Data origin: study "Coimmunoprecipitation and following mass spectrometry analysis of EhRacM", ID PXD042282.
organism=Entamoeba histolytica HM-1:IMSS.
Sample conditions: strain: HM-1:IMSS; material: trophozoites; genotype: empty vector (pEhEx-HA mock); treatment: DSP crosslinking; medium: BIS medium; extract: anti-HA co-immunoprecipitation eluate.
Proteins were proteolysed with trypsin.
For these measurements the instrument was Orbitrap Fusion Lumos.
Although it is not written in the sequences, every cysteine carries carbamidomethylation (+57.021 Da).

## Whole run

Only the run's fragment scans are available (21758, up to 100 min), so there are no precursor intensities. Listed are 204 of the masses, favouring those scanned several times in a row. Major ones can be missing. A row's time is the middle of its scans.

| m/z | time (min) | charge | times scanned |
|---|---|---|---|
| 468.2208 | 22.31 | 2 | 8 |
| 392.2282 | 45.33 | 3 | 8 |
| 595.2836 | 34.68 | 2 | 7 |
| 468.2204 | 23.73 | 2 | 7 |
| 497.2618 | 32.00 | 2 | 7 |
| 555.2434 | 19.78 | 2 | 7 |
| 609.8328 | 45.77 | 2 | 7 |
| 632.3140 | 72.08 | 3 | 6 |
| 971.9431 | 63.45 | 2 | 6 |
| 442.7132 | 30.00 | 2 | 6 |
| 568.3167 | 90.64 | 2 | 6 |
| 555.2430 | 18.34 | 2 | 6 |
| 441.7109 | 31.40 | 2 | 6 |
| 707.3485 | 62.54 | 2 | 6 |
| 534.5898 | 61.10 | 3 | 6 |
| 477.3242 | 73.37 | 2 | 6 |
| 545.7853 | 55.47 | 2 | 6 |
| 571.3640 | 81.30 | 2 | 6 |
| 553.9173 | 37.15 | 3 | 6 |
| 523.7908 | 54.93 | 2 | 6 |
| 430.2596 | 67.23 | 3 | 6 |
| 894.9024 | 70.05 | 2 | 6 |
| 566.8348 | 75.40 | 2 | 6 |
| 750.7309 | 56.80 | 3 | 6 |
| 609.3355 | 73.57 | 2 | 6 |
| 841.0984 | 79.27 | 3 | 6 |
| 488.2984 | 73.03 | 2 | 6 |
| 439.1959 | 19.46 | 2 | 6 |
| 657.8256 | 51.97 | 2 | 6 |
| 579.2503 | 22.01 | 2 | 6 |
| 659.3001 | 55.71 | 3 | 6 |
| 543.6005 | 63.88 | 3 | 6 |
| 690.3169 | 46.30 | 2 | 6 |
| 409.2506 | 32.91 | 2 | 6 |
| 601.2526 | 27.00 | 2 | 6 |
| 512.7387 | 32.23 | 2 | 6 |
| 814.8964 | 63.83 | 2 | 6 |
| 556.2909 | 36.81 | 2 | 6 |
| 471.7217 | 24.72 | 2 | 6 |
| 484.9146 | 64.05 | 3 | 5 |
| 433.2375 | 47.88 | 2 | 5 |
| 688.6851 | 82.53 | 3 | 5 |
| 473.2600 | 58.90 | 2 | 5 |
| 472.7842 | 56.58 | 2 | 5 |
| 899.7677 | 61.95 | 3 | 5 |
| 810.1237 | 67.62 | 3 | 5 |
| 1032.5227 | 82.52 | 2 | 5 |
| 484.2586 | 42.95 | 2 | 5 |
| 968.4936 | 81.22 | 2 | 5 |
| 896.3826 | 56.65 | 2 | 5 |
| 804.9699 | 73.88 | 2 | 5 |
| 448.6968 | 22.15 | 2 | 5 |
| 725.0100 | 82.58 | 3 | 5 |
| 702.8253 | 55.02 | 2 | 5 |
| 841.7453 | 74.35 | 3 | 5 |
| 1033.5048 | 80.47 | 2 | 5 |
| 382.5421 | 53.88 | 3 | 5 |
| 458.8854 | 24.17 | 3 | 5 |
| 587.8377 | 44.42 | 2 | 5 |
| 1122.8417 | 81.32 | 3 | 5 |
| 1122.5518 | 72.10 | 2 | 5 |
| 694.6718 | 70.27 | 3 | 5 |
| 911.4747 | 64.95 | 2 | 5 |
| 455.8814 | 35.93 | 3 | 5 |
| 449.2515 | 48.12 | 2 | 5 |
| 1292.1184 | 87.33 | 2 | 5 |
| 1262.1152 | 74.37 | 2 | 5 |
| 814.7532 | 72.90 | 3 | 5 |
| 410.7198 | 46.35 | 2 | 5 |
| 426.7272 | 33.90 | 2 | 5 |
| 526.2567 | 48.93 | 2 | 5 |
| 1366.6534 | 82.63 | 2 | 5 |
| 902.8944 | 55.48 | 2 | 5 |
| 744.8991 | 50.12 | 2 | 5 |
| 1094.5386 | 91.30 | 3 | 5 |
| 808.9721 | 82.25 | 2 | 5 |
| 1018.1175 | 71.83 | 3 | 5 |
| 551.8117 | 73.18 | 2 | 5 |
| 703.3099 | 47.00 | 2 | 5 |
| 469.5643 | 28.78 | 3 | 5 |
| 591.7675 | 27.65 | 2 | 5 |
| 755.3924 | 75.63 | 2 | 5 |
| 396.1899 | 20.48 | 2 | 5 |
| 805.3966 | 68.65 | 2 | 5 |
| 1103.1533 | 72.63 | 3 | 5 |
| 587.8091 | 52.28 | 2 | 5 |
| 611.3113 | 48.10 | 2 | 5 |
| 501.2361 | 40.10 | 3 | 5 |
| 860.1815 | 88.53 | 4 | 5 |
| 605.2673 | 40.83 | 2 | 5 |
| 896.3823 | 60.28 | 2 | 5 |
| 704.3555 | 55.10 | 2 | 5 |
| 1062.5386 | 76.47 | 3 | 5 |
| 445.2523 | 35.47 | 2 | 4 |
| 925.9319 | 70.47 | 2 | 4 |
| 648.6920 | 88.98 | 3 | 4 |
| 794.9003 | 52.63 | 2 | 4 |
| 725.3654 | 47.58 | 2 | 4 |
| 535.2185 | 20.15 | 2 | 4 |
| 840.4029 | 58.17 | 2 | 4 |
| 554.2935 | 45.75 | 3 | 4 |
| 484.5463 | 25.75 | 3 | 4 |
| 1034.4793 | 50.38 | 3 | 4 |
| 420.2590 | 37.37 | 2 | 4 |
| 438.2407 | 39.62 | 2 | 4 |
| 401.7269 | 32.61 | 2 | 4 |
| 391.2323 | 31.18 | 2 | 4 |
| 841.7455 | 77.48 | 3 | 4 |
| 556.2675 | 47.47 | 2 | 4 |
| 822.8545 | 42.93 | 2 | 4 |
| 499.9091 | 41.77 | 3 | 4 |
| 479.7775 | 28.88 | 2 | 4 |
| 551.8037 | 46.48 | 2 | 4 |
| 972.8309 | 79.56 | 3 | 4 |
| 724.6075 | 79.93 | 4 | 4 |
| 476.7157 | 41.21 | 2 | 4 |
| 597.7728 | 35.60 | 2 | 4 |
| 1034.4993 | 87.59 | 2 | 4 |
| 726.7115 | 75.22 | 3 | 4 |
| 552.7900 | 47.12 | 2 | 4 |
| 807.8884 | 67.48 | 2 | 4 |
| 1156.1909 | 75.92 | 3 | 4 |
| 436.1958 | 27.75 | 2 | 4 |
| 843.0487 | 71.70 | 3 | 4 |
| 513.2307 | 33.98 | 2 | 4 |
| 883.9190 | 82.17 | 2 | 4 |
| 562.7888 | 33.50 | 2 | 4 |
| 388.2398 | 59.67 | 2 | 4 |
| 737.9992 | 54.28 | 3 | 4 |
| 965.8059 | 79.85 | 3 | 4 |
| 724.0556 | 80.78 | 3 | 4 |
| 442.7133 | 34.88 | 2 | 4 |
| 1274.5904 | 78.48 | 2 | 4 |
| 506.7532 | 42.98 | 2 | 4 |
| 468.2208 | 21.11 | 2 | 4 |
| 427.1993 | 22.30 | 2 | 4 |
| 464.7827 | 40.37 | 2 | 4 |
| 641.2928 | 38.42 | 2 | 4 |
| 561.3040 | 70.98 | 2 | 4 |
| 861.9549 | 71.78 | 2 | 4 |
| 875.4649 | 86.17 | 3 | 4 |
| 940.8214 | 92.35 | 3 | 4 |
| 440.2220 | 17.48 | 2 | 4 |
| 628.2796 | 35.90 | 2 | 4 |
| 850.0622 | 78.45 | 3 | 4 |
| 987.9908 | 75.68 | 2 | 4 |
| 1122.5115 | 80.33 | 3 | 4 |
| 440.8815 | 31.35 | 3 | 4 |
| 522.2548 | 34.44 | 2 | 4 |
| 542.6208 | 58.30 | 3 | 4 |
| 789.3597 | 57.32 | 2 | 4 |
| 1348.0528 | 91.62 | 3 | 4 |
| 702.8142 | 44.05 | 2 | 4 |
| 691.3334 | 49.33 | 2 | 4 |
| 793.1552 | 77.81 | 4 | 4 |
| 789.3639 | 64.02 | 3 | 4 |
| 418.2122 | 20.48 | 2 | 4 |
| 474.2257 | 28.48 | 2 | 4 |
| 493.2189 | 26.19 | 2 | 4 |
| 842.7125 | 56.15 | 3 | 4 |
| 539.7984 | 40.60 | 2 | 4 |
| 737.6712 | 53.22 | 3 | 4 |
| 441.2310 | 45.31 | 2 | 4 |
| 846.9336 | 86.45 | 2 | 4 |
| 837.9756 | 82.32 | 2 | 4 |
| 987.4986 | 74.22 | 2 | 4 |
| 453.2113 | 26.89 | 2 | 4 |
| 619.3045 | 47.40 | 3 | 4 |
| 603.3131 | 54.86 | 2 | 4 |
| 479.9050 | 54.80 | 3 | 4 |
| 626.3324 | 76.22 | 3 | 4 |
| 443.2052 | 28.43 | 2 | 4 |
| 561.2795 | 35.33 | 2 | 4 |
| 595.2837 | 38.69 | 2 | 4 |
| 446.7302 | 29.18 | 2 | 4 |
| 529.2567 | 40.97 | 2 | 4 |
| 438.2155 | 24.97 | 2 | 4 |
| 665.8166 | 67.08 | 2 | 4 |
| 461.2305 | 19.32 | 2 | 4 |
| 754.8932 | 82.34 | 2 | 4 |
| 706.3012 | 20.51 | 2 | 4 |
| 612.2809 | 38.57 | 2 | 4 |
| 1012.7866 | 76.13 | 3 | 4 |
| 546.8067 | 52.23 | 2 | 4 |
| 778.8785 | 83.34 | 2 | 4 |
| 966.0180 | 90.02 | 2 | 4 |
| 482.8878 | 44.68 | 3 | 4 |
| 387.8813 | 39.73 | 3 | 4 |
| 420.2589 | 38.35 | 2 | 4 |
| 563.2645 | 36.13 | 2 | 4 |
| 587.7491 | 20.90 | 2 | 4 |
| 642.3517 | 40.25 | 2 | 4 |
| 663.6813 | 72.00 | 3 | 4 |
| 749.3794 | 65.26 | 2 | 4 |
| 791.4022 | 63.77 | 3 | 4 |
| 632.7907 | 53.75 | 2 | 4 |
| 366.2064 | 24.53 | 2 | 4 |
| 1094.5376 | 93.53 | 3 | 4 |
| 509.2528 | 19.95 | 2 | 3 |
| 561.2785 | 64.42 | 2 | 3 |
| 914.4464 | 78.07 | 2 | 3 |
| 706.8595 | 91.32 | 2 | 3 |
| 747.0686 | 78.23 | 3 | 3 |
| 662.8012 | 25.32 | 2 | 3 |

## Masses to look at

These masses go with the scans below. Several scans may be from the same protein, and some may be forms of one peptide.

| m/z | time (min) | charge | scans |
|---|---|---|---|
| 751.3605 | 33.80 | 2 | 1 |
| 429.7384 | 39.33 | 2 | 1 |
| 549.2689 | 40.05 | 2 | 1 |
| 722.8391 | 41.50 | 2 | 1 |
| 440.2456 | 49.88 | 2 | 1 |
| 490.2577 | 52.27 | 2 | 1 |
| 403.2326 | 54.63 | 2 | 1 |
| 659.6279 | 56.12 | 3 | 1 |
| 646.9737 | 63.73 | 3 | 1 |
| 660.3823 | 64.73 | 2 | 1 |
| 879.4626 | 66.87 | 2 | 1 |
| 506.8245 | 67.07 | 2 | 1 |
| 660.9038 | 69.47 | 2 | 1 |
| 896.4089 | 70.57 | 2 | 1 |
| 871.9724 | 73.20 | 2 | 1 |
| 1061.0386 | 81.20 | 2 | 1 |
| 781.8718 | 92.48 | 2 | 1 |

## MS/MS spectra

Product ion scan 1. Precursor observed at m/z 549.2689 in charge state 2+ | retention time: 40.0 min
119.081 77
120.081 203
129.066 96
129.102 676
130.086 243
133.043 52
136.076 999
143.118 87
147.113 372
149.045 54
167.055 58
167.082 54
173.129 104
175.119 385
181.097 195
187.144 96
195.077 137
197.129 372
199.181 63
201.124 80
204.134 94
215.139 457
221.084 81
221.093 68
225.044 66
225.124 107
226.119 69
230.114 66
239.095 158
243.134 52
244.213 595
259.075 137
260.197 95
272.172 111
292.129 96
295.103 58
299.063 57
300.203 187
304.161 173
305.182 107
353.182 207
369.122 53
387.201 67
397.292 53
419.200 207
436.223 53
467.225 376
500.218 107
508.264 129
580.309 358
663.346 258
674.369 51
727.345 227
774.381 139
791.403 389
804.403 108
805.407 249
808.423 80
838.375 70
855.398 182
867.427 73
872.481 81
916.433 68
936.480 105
Peaks accounted for: 175.119 (y1), 304.161 (y2), 467.225 (y3), 580.309 (y4), 727.345 (y5), 855.398 (y6), 243.134 (b2), 663.346 (y5-CH4SO), 791.403 (y6-CH4SO), 838.375 (y6-NH3), 419.200 (y6-H2O++), 225.124 (b2-H2O), 353.182 (b3-H2O), 500.218 (b4-H2O), 215.139 (a2), 136.076 (immonium Y)
Candidate sequences:
1) EIQM[Oxidation]IYER (prob. 99%)

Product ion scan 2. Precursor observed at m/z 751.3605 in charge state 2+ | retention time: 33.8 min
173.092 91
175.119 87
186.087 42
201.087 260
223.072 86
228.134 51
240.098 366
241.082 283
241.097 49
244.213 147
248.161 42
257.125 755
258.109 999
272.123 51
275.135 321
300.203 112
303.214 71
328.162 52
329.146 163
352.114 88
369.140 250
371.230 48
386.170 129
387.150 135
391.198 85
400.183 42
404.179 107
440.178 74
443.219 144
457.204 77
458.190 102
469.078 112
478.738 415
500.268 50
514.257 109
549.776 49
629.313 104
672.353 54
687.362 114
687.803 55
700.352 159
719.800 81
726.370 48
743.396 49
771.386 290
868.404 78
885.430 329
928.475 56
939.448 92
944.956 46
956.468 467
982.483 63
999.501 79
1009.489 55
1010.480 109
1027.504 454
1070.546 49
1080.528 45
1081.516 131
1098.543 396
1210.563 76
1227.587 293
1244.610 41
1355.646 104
Peaks accounted for: 275.135 (y2), 404.179 (y3), 371.230 (b3), 500.268 (b4), 629.313 (b5), 700.352 (b6), 771.386 (b7), 885.430 (b8), 443.219 (b8++), 956.468 (b9), 478.738 (b9++), 1027.504 (b10), 514.257 (b10++), 1098.543 (b11), 549.776 (b11++), 1227.587 (b12), 1355.646 (b13), 257.125 (y2-H2O), 258.109 (y2-NH3), 386.170 (y3-H2O), 387.150 (y3-NH3), 457.204 (y4-H2O), 458.190 (y4-NH3), 868.404 (b8-NH3), 939.448 (b9-NH3), 1009.489 (b10-H2O), 1010.480 (b10-NH3), 1080.528 (b11-H2O), 1081.516 (b11-NH3), 1210.563 (b12-NH3), 672.353 (a6), 743.396 (a7), 928.475 (a9), 1070.546 (a11), 173.092 (internal-EA-CO), 186.087 (internal-AN), 201.087 (internal-EA), 272.123 (internal-EAA), 328.162 (internal-AANA), 329.146 (internal-AEQ), 400.183 (internal-AAEQ)
Candidate sequences:
1) KLEEEAANAAAEQQ (prob. 99%)

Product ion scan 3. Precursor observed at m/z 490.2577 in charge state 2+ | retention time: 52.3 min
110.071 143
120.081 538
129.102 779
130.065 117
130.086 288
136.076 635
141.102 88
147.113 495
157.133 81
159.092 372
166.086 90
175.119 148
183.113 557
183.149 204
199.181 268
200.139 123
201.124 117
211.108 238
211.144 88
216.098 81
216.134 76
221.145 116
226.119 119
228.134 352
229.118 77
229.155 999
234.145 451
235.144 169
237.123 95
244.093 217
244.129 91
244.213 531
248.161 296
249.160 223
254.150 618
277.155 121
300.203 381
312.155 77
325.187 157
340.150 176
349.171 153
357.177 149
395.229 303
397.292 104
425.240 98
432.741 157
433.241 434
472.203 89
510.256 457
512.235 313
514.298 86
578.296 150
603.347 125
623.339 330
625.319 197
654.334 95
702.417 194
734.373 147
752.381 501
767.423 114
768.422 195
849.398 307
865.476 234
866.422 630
Peaks accounted for: 147.113 (y1), 248.161 (y2), 395.229 (y3), 510.256 (y4), 623.339 (y5), 752.381 (y6), 866.422 (y7), 228.134 (b2), 357.177 (b3), 129.102 (y1-H2O), 130.086 (y1-NH3), 734.373 (y6-H2O), 849.398 (y7-NH3), 211.108 (b2-NH3), 340.150 (b3-NH3), 200.139 (a2), 472.203 (internal-NELD), 120.081 (immonium F)
Candidate sequences:
1) LNELDFTK (prob. 99%)

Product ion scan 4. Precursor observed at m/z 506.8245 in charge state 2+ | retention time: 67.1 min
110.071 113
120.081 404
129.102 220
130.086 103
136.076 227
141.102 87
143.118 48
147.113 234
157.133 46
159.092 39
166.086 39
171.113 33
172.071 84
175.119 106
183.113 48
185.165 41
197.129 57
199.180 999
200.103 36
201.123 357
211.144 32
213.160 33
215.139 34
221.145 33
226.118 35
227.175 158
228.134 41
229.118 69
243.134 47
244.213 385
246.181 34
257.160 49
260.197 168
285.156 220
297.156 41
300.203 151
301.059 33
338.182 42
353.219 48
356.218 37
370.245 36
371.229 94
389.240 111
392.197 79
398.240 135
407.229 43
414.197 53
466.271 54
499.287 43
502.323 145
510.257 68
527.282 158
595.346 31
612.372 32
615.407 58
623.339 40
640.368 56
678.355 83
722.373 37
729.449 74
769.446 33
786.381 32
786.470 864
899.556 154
Peaks accounted for: 147.113 (y1), 260.197 (y2), 389.240 (y3), 502.323 (y4), 615.407 (y5), 729.449 (y6), 786.470 (y7), 899.556 (y8), 227.175 (b2), 398.240 (b4), 129.102 (y1-H2O), 130.086 (y1-NH3), 371.229 (y3-H2O), 769.446 (y7-NH3), 199.180 (a2), 370.245 (a4), 143.118 (internal-IG-CO), 171.113 (internal-IG), 172.071 (internal-GN), 215.139 (internal-IE-CO), 228.134 (internal-NI), 243.134 (internal-IE), 285.156 (internal-IGN), 356.218 (internal-IIE)
Candidate sequences:
1) LIGNIIELK (prob. 99%)

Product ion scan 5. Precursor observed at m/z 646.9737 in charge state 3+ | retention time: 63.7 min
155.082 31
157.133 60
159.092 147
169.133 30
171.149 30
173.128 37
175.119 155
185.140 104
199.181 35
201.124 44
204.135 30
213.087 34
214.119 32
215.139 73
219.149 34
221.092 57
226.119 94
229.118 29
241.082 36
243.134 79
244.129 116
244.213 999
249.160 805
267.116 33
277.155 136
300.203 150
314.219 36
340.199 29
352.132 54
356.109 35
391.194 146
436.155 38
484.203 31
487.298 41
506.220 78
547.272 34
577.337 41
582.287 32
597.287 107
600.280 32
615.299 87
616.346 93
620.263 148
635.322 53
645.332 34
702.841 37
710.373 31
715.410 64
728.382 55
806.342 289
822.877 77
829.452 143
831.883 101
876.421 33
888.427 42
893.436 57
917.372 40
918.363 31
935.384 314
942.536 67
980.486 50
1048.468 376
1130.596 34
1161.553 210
Peaks accounted for: 175.119 (y1), 391.194 (y3), 506.220 (y4), 620.263 (y5), 806.342 (y6), 935.384 (y7), 1048.468 (y8), 1161.553 (y9), 645.332 (y10++), 702.841 (y11++), 831.883 (y13++), 888.427 (y14++), 277.155 (b2), 917.372 (y7-H2O), 918.363 (y7-NH3), 822.877 (y13-H2O++), 249.160 (a2), 215.139 (internal-IE-CO), 243.134 (internal-IE), 244.129 (internal-DK), 159.092 (immonium W)
Candidate sequences:
1) YIEEDKLLEWNDSER (prob. 99%)

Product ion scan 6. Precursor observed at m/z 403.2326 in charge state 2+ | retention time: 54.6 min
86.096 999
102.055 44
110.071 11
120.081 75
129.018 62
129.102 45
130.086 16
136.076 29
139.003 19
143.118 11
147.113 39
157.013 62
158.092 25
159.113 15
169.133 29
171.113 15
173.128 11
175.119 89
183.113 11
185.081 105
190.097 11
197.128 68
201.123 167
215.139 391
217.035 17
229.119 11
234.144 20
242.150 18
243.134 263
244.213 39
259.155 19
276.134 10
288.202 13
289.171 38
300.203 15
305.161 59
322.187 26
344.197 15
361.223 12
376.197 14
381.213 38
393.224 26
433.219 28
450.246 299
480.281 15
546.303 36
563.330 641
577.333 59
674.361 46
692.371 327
Peaks accounted for: 175.119 (y1), 322.187 (y2), 393.224 (y3), 450.246 (y4), 563.330 (y5), 692.371 (y6), 243.134 (b2), 158.092 (y1-NH3), 305.161 (y2-NH3), 376.197 (y3-NH3), 433.219 (y4-NH3), 546.303 (y5-NH3), 674.361 (y6-H2O), 215.139 (a2), 143.118 (internal-IG-CO), 171.113 (internal-IG), 242.150 (internal-IGA), 276.134 (internal-GAF), 86.096 (immonium L/I), 102.055 (immonium E), 120.081 (immonium F)
Candidate sequences:
1) IEIGAFR (prob. 99%)

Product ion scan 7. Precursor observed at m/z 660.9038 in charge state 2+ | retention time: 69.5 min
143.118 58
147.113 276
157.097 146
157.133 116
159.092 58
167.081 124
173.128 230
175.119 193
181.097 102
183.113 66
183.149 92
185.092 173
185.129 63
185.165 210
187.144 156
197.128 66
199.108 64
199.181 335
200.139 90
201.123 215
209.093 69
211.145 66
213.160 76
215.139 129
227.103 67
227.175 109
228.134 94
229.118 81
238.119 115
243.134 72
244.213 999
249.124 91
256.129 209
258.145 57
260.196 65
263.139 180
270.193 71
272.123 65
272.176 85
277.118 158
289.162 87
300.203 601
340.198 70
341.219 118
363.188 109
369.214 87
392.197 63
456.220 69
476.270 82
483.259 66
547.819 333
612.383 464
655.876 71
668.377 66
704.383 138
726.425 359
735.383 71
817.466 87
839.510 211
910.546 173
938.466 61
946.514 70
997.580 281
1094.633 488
Peaks accounted for: 175.119 (y1), 289.162 (y3), 612.383 (y6), 726.425 (y7), 839.510 (y8), 910.546 (y9), 997.580 (y10), 1094.633 (y11), 547.819 (y11++), 227.175 (b2), 199.181 (a2), 228.134 (internal-IGG), 238.119 (internal-PSA-H2O), 256.129 (internal-PSA), 341.219 (internal-LIGG), 369.214 (internal-LPSA), 483.259 (internal-PSAIN)
Candidate sequences:
1) ILPSAINPLIGGR (prob. 99%)

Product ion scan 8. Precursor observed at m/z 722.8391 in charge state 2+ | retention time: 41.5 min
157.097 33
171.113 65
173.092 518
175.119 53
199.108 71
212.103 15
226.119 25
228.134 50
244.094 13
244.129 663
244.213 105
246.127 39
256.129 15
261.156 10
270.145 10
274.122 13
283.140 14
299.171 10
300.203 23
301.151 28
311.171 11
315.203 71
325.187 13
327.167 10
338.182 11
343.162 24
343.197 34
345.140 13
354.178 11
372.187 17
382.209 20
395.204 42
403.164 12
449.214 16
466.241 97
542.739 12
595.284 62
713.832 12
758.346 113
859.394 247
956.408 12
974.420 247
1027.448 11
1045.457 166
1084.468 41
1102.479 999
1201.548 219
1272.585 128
Peaks accounted for: 175.119 (y1), 338.182 (y2), 395.204 (y3), 466.241 (y4), 595.284 (y5), 758.346 (y6), 859.394 (y7), 974.420 (y8), 1045.457 (y9), 1102.479 (y10), 1201.548 (y11), 1272.585 (y12), 173.092 (b2), 244.129 (b3), 343.197 (b4), 449.214 (y4-NH3), 956.408 (y8-H2O), 1027.448 (y9-H2O), 1084.468 (y10-H2O), 542.739 (y10-H2O++), 226.119 (b3-H2O), 325.187 (b4-H2O), 382.209 (b5-H2O), 315.203 (a4), 713.832 (precursor-H2O++), 157.097 (internal-VG), 171.113 (internal-AV), 228.134 (internal-AVG), 244.094 (internal-GAD), 299.171 (internal-AAVG), 343.162 (internal-VGAD), 345.140 (internal-GADT)
Candidate sequences:
1) TAAVGADTYEAGYR (prob. 99%)

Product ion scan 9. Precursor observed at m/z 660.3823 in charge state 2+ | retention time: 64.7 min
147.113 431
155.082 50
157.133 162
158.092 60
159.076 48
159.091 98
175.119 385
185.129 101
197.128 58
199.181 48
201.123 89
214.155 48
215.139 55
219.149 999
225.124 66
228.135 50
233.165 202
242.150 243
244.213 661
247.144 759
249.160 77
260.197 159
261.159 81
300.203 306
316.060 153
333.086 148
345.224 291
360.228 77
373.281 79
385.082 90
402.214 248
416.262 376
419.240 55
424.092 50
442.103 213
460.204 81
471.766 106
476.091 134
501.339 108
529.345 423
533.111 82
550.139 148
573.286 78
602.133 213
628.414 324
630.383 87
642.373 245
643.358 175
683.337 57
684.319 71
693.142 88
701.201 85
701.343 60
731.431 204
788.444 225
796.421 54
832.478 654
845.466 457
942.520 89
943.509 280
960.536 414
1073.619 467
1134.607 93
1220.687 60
Peaks accounted for: 147.113 (y1), 260.197 (y2), 373.281 (y3), 501.339 (y4), 630.383 (y5), 731.431 (y6), 832.478 (y7), 960.536 (y8), 1073.619 (y9), 1220.687 (y10), 247.144 (b2), 360.228 (b3), 942.520 (y8-H2O), 943.509 (y8-NH3), 471.766 (y8-H2O++), 219.149 (a2), 460.204 (internal-QTTE)
Candidate sequences:
1) VFLQTTEQLIK (prob. 99%)

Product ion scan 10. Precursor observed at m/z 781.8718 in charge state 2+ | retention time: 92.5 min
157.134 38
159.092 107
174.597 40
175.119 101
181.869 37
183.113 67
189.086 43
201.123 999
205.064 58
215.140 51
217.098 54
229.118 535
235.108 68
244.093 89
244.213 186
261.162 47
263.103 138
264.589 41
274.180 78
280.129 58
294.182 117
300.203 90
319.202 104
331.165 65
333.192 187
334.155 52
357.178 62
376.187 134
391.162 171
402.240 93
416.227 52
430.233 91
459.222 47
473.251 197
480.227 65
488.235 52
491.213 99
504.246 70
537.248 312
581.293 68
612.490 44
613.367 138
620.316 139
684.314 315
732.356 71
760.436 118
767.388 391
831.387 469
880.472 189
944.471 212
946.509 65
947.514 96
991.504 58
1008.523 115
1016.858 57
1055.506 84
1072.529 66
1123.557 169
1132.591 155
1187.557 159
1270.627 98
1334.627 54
Peaks accounted for: 333.192 (y2), 480.227 (y3), 537.248 (y4), 684.314 (y5), 831.387 (y6), 944.471 (y7), 1072.529 (y8), 1187.557 (y9), 1334.627 (y10), 229.118 (b2), 376.187 (b3), 491.213 (b4), 732.356 (b6), 416.227 (y3-CH4SO), 473.251 (y4-CH4SO), 620.316 (y5-CH4SO), 767.388 (y6-CH4SO), 880.472 (y7-CH4SO), 1055.506 (y8-NH3), 1123.557 (y9-CH4SO), 1270.627 (y10-CH4SO), 201.123 (a2), 205.064 (internal-GM[Oxidation]), 235.108 (internal-FD-CO), 244.093 (internal-DQ), 261.162 (internal-LF), 263.103 (internal-FD), 357.178 (internal-DQL), 391.162 (internal-FDQ), 504.246 (internal-LFDQ), 159.092 (immonium W)
Candidate sequences:
1) DLFDQLFFGM[Oxidation]WK (prob. 99%)

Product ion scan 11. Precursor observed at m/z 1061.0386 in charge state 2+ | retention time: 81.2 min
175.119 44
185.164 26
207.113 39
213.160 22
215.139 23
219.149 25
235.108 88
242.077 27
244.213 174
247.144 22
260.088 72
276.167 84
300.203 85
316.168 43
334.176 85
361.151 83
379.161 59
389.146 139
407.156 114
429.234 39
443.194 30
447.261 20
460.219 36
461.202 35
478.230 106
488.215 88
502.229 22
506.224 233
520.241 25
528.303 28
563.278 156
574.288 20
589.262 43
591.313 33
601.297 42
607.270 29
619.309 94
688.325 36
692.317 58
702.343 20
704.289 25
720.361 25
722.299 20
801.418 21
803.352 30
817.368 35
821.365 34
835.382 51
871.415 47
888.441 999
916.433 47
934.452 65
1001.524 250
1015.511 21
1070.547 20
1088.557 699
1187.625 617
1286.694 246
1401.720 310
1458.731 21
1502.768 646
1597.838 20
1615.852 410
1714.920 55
Peaks accounted for: 175.119 (y1), 276.167 (y2), 563.278 (y5), 692.317 (y6), 888.441 (y8), 1001.524 (y9), 1088.557 (y10), 1187.625 (y11), 1286.694 (y12), 1401.720 (y13), 1502.768 (y14), 1714.920 (y16), 260.088 (b3), 407.156 (b4), 506.224 (b5), 619.309 (b6), 720.361 (b7), 835.382 (b8), 934.452 (b9), 871.415 (y8-NH3), 1070.547 (y10-H2O), 242.077 (b3-H2O), 389.146 (b4-H2O), 488.215 (b5-H2O), 601.297 (b6-H2O), 702.343 (b7-H2O), 817.368 (b8-H2O), 916.433 (b9-H2O), 1015.511 (b10-H2O), 379.161 (a4), 478.230 (a5), 591.313 (a6), 185.164 (internal-VI-CO), 207.113 (internal-SF-CO), 213.160 (internal-VI), 215.139 (internal-IT), 219.149 (internal-FV-CO), 235.108 (internal-SF), 247.144 (internal-FV), 316.168 (internal-SFV-H2O), 334.176 (internal-SFV), 429.234 (internal-VITD), 447.261 (internal-SFVI)
Candidate sequences:
1) GDSFVITDVVSLPVEGTETR (prob. 99%)

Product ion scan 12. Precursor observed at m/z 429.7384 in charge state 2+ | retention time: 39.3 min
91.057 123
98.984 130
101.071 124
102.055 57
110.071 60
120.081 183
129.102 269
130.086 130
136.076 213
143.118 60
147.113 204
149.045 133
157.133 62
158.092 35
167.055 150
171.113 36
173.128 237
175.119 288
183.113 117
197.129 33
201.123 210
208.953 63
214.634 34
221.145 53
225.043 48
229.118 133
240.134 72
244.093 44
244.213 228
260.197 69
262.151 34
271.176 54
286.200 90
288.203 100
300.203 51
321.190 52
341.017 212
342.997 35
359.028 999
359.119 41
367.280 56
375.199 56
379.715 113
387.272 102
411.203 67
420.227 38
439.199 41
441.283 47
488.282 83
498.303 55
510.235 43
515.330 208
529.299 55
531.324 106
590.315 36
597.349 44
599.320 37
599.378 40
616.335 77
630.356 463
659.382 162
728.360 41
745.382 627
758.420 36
Peaks accounted for: 175.119 (y1), 288.203 (y2), 387.272 (y3), 515.330 (y4), 630.356 (y5), 745.382 (y6), 229.118 (b2), 158.092 (y1-NH3), 271.176 (y2-NH3), 498.303 (y4-NH3), 728.360 (y6-NH3), 201.123 (a2), 359.119 (internal-DDQ), 101.071 (immonium Q)
Candidate sequences:
1) LDDQVLR (prob. 99%)

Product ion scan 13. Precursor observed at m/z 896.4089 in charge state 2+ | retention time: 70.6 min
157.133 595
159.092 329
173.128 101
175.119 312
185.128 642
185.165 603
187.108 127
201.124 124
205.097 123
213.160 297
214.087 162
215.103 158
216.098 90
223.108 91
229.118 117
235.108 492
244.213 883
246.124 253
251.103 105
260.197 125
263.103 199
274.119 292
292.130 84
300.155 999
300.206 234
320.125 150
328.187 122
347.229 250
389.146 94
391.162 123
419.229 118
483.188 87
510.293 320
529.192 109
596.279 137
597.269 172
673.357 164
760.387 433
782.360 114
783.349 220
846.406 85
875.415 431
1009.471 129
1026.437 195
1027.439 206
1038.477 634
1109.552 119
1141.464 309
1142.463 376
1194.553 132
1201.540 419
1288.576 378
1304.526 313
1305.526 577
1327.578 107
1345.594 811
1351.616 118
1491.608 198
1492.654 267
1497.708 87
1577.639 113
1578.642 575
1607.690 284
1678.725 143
Peaks accounted for: 260.197 (y2), 347.229 (y3), 510.293 (y4), 673.357 (y5), 760.387 (y6), 875.415 (y7), 1038.477 (y8), 1201.540 (y9), 1288.576 (y10), 1345.594 (y11), 1492.654 (y12), 1607.690 (y13), 1678.725 (y14), 185.128 (b2), 300.155 (b3), 1327.578 (y11-H2O), 157.133 (a2), 173.128 (internal-SI-CO), 201.124 (internal-SI), 205.097 (internal-FG), 223.108 (internal-SY-CO), 235.108 (internal-DF-CO), 251.103 (internal-SY), 263.103 (internal-DF), 274.119 (internal-FGS-H2O), 292.130 (internal-FGS), 320.125 (internal-DFG), 391.162 (internal-ADFG), 529.192 (internal-SYYD)
Candidate sequences:
1) IADFGSYYDSYYSIK (prob. 99%)

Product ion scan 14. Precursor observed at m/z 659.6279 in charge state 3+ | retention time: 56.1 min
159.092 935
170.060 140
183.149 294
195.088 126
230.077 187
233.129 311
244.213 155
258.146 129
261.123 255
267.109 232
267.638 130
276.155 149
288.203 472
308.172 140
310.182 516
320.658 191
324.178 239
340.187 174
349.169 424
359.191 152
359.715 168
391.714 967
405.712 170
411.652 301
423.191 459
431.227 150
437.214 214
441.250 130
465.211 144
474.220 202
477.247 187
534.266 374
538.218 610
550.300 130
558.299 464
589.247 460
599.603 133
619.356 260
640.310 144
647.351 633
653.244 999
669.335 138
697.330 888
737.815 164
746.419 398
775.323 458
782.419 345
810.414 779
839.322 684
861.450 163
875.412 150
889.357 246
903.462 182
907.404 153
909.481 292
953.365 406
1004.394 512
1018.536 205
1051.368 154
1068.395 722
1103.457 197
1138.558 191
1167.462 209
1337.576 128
Peaks accounted for: 619.356 (y5), 310.182 (y5++), 782.419 (y6), 391.714 (y6++), 159.092 (immonium W)
Candidate sequences:
1) NSWGTSWGM[Oxidation]DGYILMSR (prob. 60%)
Probably mixed in: YPIEHGIVNNWDDM[Oxidation]EK (3+), giving 261.123 (b2), 276.155 (y2), 423.191 (y3), 538.218 (y4), 640.310 (b5), 653.244 (y5), 697.330 (b6), 810.414 (b7), 839.322 (y6), 909.481 (b8), 953.365 (y7)

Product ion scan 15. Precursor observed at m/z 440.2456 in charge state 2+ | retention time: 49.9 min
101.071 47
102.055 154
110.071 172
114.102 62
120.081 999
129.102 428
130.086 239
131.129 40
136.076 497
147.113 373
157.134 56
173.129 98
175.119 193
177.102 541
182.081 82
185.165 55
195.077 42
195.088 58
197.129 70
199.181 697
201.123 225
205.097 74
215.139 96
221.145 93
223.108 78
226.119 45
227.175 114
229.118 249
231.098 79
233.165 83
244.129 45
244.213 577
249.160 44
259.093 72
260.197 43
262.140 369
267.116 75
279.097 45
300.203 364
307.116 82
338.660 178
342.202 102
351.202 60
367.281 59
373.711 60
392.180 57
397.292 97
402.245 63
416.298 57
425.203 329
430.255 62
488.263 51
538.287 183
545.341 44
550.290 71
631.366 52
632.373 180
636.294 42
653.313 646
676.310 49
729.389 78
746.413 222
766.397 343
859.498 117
Peaks accounted for: 147.113 (y1), 262.140 (y2), 425.203 (y3), 538.287 (y4), 653.313 (y5), 766.397 (y6), 227.175 (b2), 342.202 (b3), 129.102 (y1-H2O), 130.086 (y1-NH3), 244.129 (y2-H2O), 636.294 (y5-NH3), 199.181 (a2), 392.180 (internal-DLY), 136.076 (immonium Y)
Candidate sequences:
1) IIDLYDK (prob. 99%)
Probably mixed in: GFEELNSELKR (3+), giving 175.119 (y1), 205.097 (b2), 416.298 (y3), 545.341 (y4), 632.373 (y5), 746.413 (y6), 859.498 (y7)

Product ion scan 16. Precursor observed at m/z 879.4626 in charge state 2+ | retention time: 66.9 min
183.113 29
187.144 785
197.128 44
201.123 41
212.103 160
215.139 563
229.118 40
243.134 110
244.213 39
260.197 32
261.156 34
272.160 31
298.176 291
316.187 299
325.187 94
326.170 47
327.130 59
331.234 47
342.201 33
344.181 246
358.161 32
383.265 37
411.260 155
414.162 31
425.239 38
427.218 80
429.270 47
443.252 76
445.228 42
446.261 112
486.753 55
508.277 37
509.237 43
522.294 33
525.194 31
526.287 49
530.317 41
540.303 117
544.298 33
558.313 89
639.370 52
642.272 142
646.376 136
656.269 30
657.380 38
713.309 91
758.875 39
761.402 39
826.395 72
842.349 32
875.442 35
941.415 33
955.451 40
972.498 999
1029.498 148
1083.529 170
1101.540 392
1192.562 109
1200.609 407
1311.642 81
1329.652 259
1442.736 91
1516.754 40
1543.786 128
Peaks accounted for: 260.197 (y2), 331.234 (y3), 446.261 (y4), 646.376 (y6), 761.402 (y7), 875.442 (y8), 972.498 (y9), 486.753 (y9++), 1101.540 (y10), 1200.609 (y11), 1329.652 (y12), 1442.736 (y13), 1543.786 (y14), 215.139 (b2), 316.187 (b3), 429.270 (b4), 558.313 (b5), 657.380 (b6), 1083.529 (y10-H2O), 1311.642 (y12-H2O), 197.128 (b2-H2O), 298.176 (b3-H2O), 411.260 (b4-H2O), 540.303 (b5-H2O), 639.370 (b6-H2O), 187.144 (a2), 530.317 (a5), 183.113 (internal-SI-H2O), 201.123 (internal-SI), 212.103 (internal-PN), 229.118 (internal-EV), 243.134 (internal-LE), 326.170 (internal-VEP), 327.130 (internal-PND), 342.201 (internal-LEV), 344.181 (internal-TLE), 358.161 (internal-EVE), 414.162 (internal-PNDS), 443.252 (internal-TLEV), 642.272 (internal-PNDSID)
Candidate sequences:
1) TITLEVEPNDSIDAIK (prob. 99%)

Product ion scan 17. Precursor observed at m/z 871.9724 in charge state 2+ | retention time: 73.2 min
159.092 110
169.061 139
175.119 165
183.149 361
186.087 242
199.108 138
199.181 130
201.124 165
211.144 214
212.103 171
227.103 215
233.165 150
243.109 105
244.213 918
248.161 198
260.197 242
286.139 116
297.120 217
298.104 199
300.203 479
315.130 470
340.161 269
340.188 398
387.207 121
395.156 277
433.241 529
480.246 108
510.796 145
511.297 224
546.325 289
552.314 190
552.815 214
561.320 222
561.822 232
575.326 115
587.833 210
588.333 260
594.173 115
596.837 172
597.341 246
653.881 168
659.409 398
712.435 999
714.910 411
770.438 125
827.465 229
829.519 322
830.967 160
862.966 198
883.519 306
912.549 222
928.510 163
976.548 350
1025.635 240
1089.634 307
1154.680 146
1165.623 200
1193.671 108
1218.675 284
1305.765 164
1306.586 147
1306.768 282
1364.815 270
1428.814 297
Peaks accounted for: 248.161 (y2), 433.241 (y4), 546.325 (y5), 659.409 (y6), 829.519 (y8), 976.548 (y9), 1089.634 (y10), 1218.675 (y11), 1428.814 (y13), 714.910 (y13++), 186.087 (b2), 315.130 (b3), 912.549 (y9-CH4SO), 1025.635 (y10-CH4SO), 1154.680 (y11-CH4SO), 1364.815 (y13-CH4SO), 169.061 (b2-NH3), 297.120 (b3-H2O), 298.104 (b3-NH3), 395.156 (b4-NH3), 862.966 (precursor-H2O++), 340.188 (internal-EPL)
Candidate sequences:
1) QGEPLEIM[Oxidation]GILIGQTK (prob. 99%)

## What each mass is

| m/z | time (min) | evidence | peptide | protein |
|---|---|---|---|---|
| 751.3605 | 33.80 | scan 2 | KLEEEAANAAAEQQ | 20 kDa antigen (C4M6Z9) |
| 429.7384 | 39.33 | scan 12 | LDDQVLR | MPN domain-containing protein (C4LTS3) |
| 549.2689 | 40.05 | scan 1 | EIQM[Oxidation]IYER | MPN domain-containing protein (C4LTS3) |
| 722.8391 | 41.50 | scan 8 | TAAVGADTYEAGYR | 20 kDa antigen (C4M6Z9) |
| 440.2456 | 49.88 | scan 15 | IIDLYDK | MPN domain-containing protein (C4LTS3) |
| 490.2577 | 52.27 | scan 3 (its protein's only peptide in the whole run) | LNELDFTK | EH-domain containing protein, putative (C4LSV2) (rests on one peptide) |
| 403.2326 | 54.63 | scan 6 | IEIGAFR | MPN domain-containing protein (C4LTS3) |
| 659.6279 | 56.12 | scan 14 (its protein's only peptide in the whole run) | NSWGTSWGM[Oxidation]DGYILMSR (uncertain) | Cysteine proteinase, putative (C4LSI6), if the peptide is right (rests on one peptide) |
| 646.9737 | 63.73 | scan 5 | YIEEDKLLEWNDSER | MPN domain-containing protein (C4LTS3) |
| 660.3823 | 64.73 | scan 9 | VFLQTTEQLIK | Rap-GAP domain-containing protein (C4LVX6) |
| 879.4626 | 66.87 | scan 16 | TITLEVEPNDSIDAIK | Ubiquitin, putative (C4LY85) |
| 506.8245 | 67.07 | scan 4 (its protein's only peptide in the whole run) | LIGNIIELK | Rap/Ran GTPase-activating protein, putative (C4M2Z5) (rests on one peptide) |
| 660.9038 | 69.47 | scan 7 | ILPSAINPLIGGR | Rap-GAP domain-containing protein (C4LVX6) |
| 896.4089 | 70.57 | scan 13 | IADFGSYYDSYYSIK | MPN domain-containing protein (C4LTS3) |
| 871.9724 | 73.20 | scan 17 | QGEPLEIM[Oxidation]GILIGQTK | MPN domain-containing protein (C4LTS3) |
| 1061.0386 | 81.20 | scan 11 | GDSFVITDVVSLPVEGTETR | MPN domain-containing protein (C4LTS3) |
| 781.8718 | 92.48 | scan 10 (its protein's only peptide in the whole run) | DLFDQLFFGM[Oxidation]WK | Amino acid transporter, putative (C4MAA8) (rests on one peptide) |

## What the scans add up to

- Scans 1, 5, 6, 11, 12, 13, 15 and 17: 8 peptides of MPN domain-containing protein (EHI_050500, C4LTS3). These scans cover residues 18-32, 67-102, 177-183, 206-220, 228-234, 261-267 and 292-299 of its 318 residues.
- Scans 2 and 8: 2 peptides of 20 kDa antigen (EHI_057670, C4M6Z9). These scans cover residues 62-75 and 197-210 of its 210 residues.
- Scans 7 and 9: 2 peptides of Rap-GAP domain-containing protein (EHI_125900, C4LVX6). These scans cover residues 779-791 and 804-814 of its 1179 residues.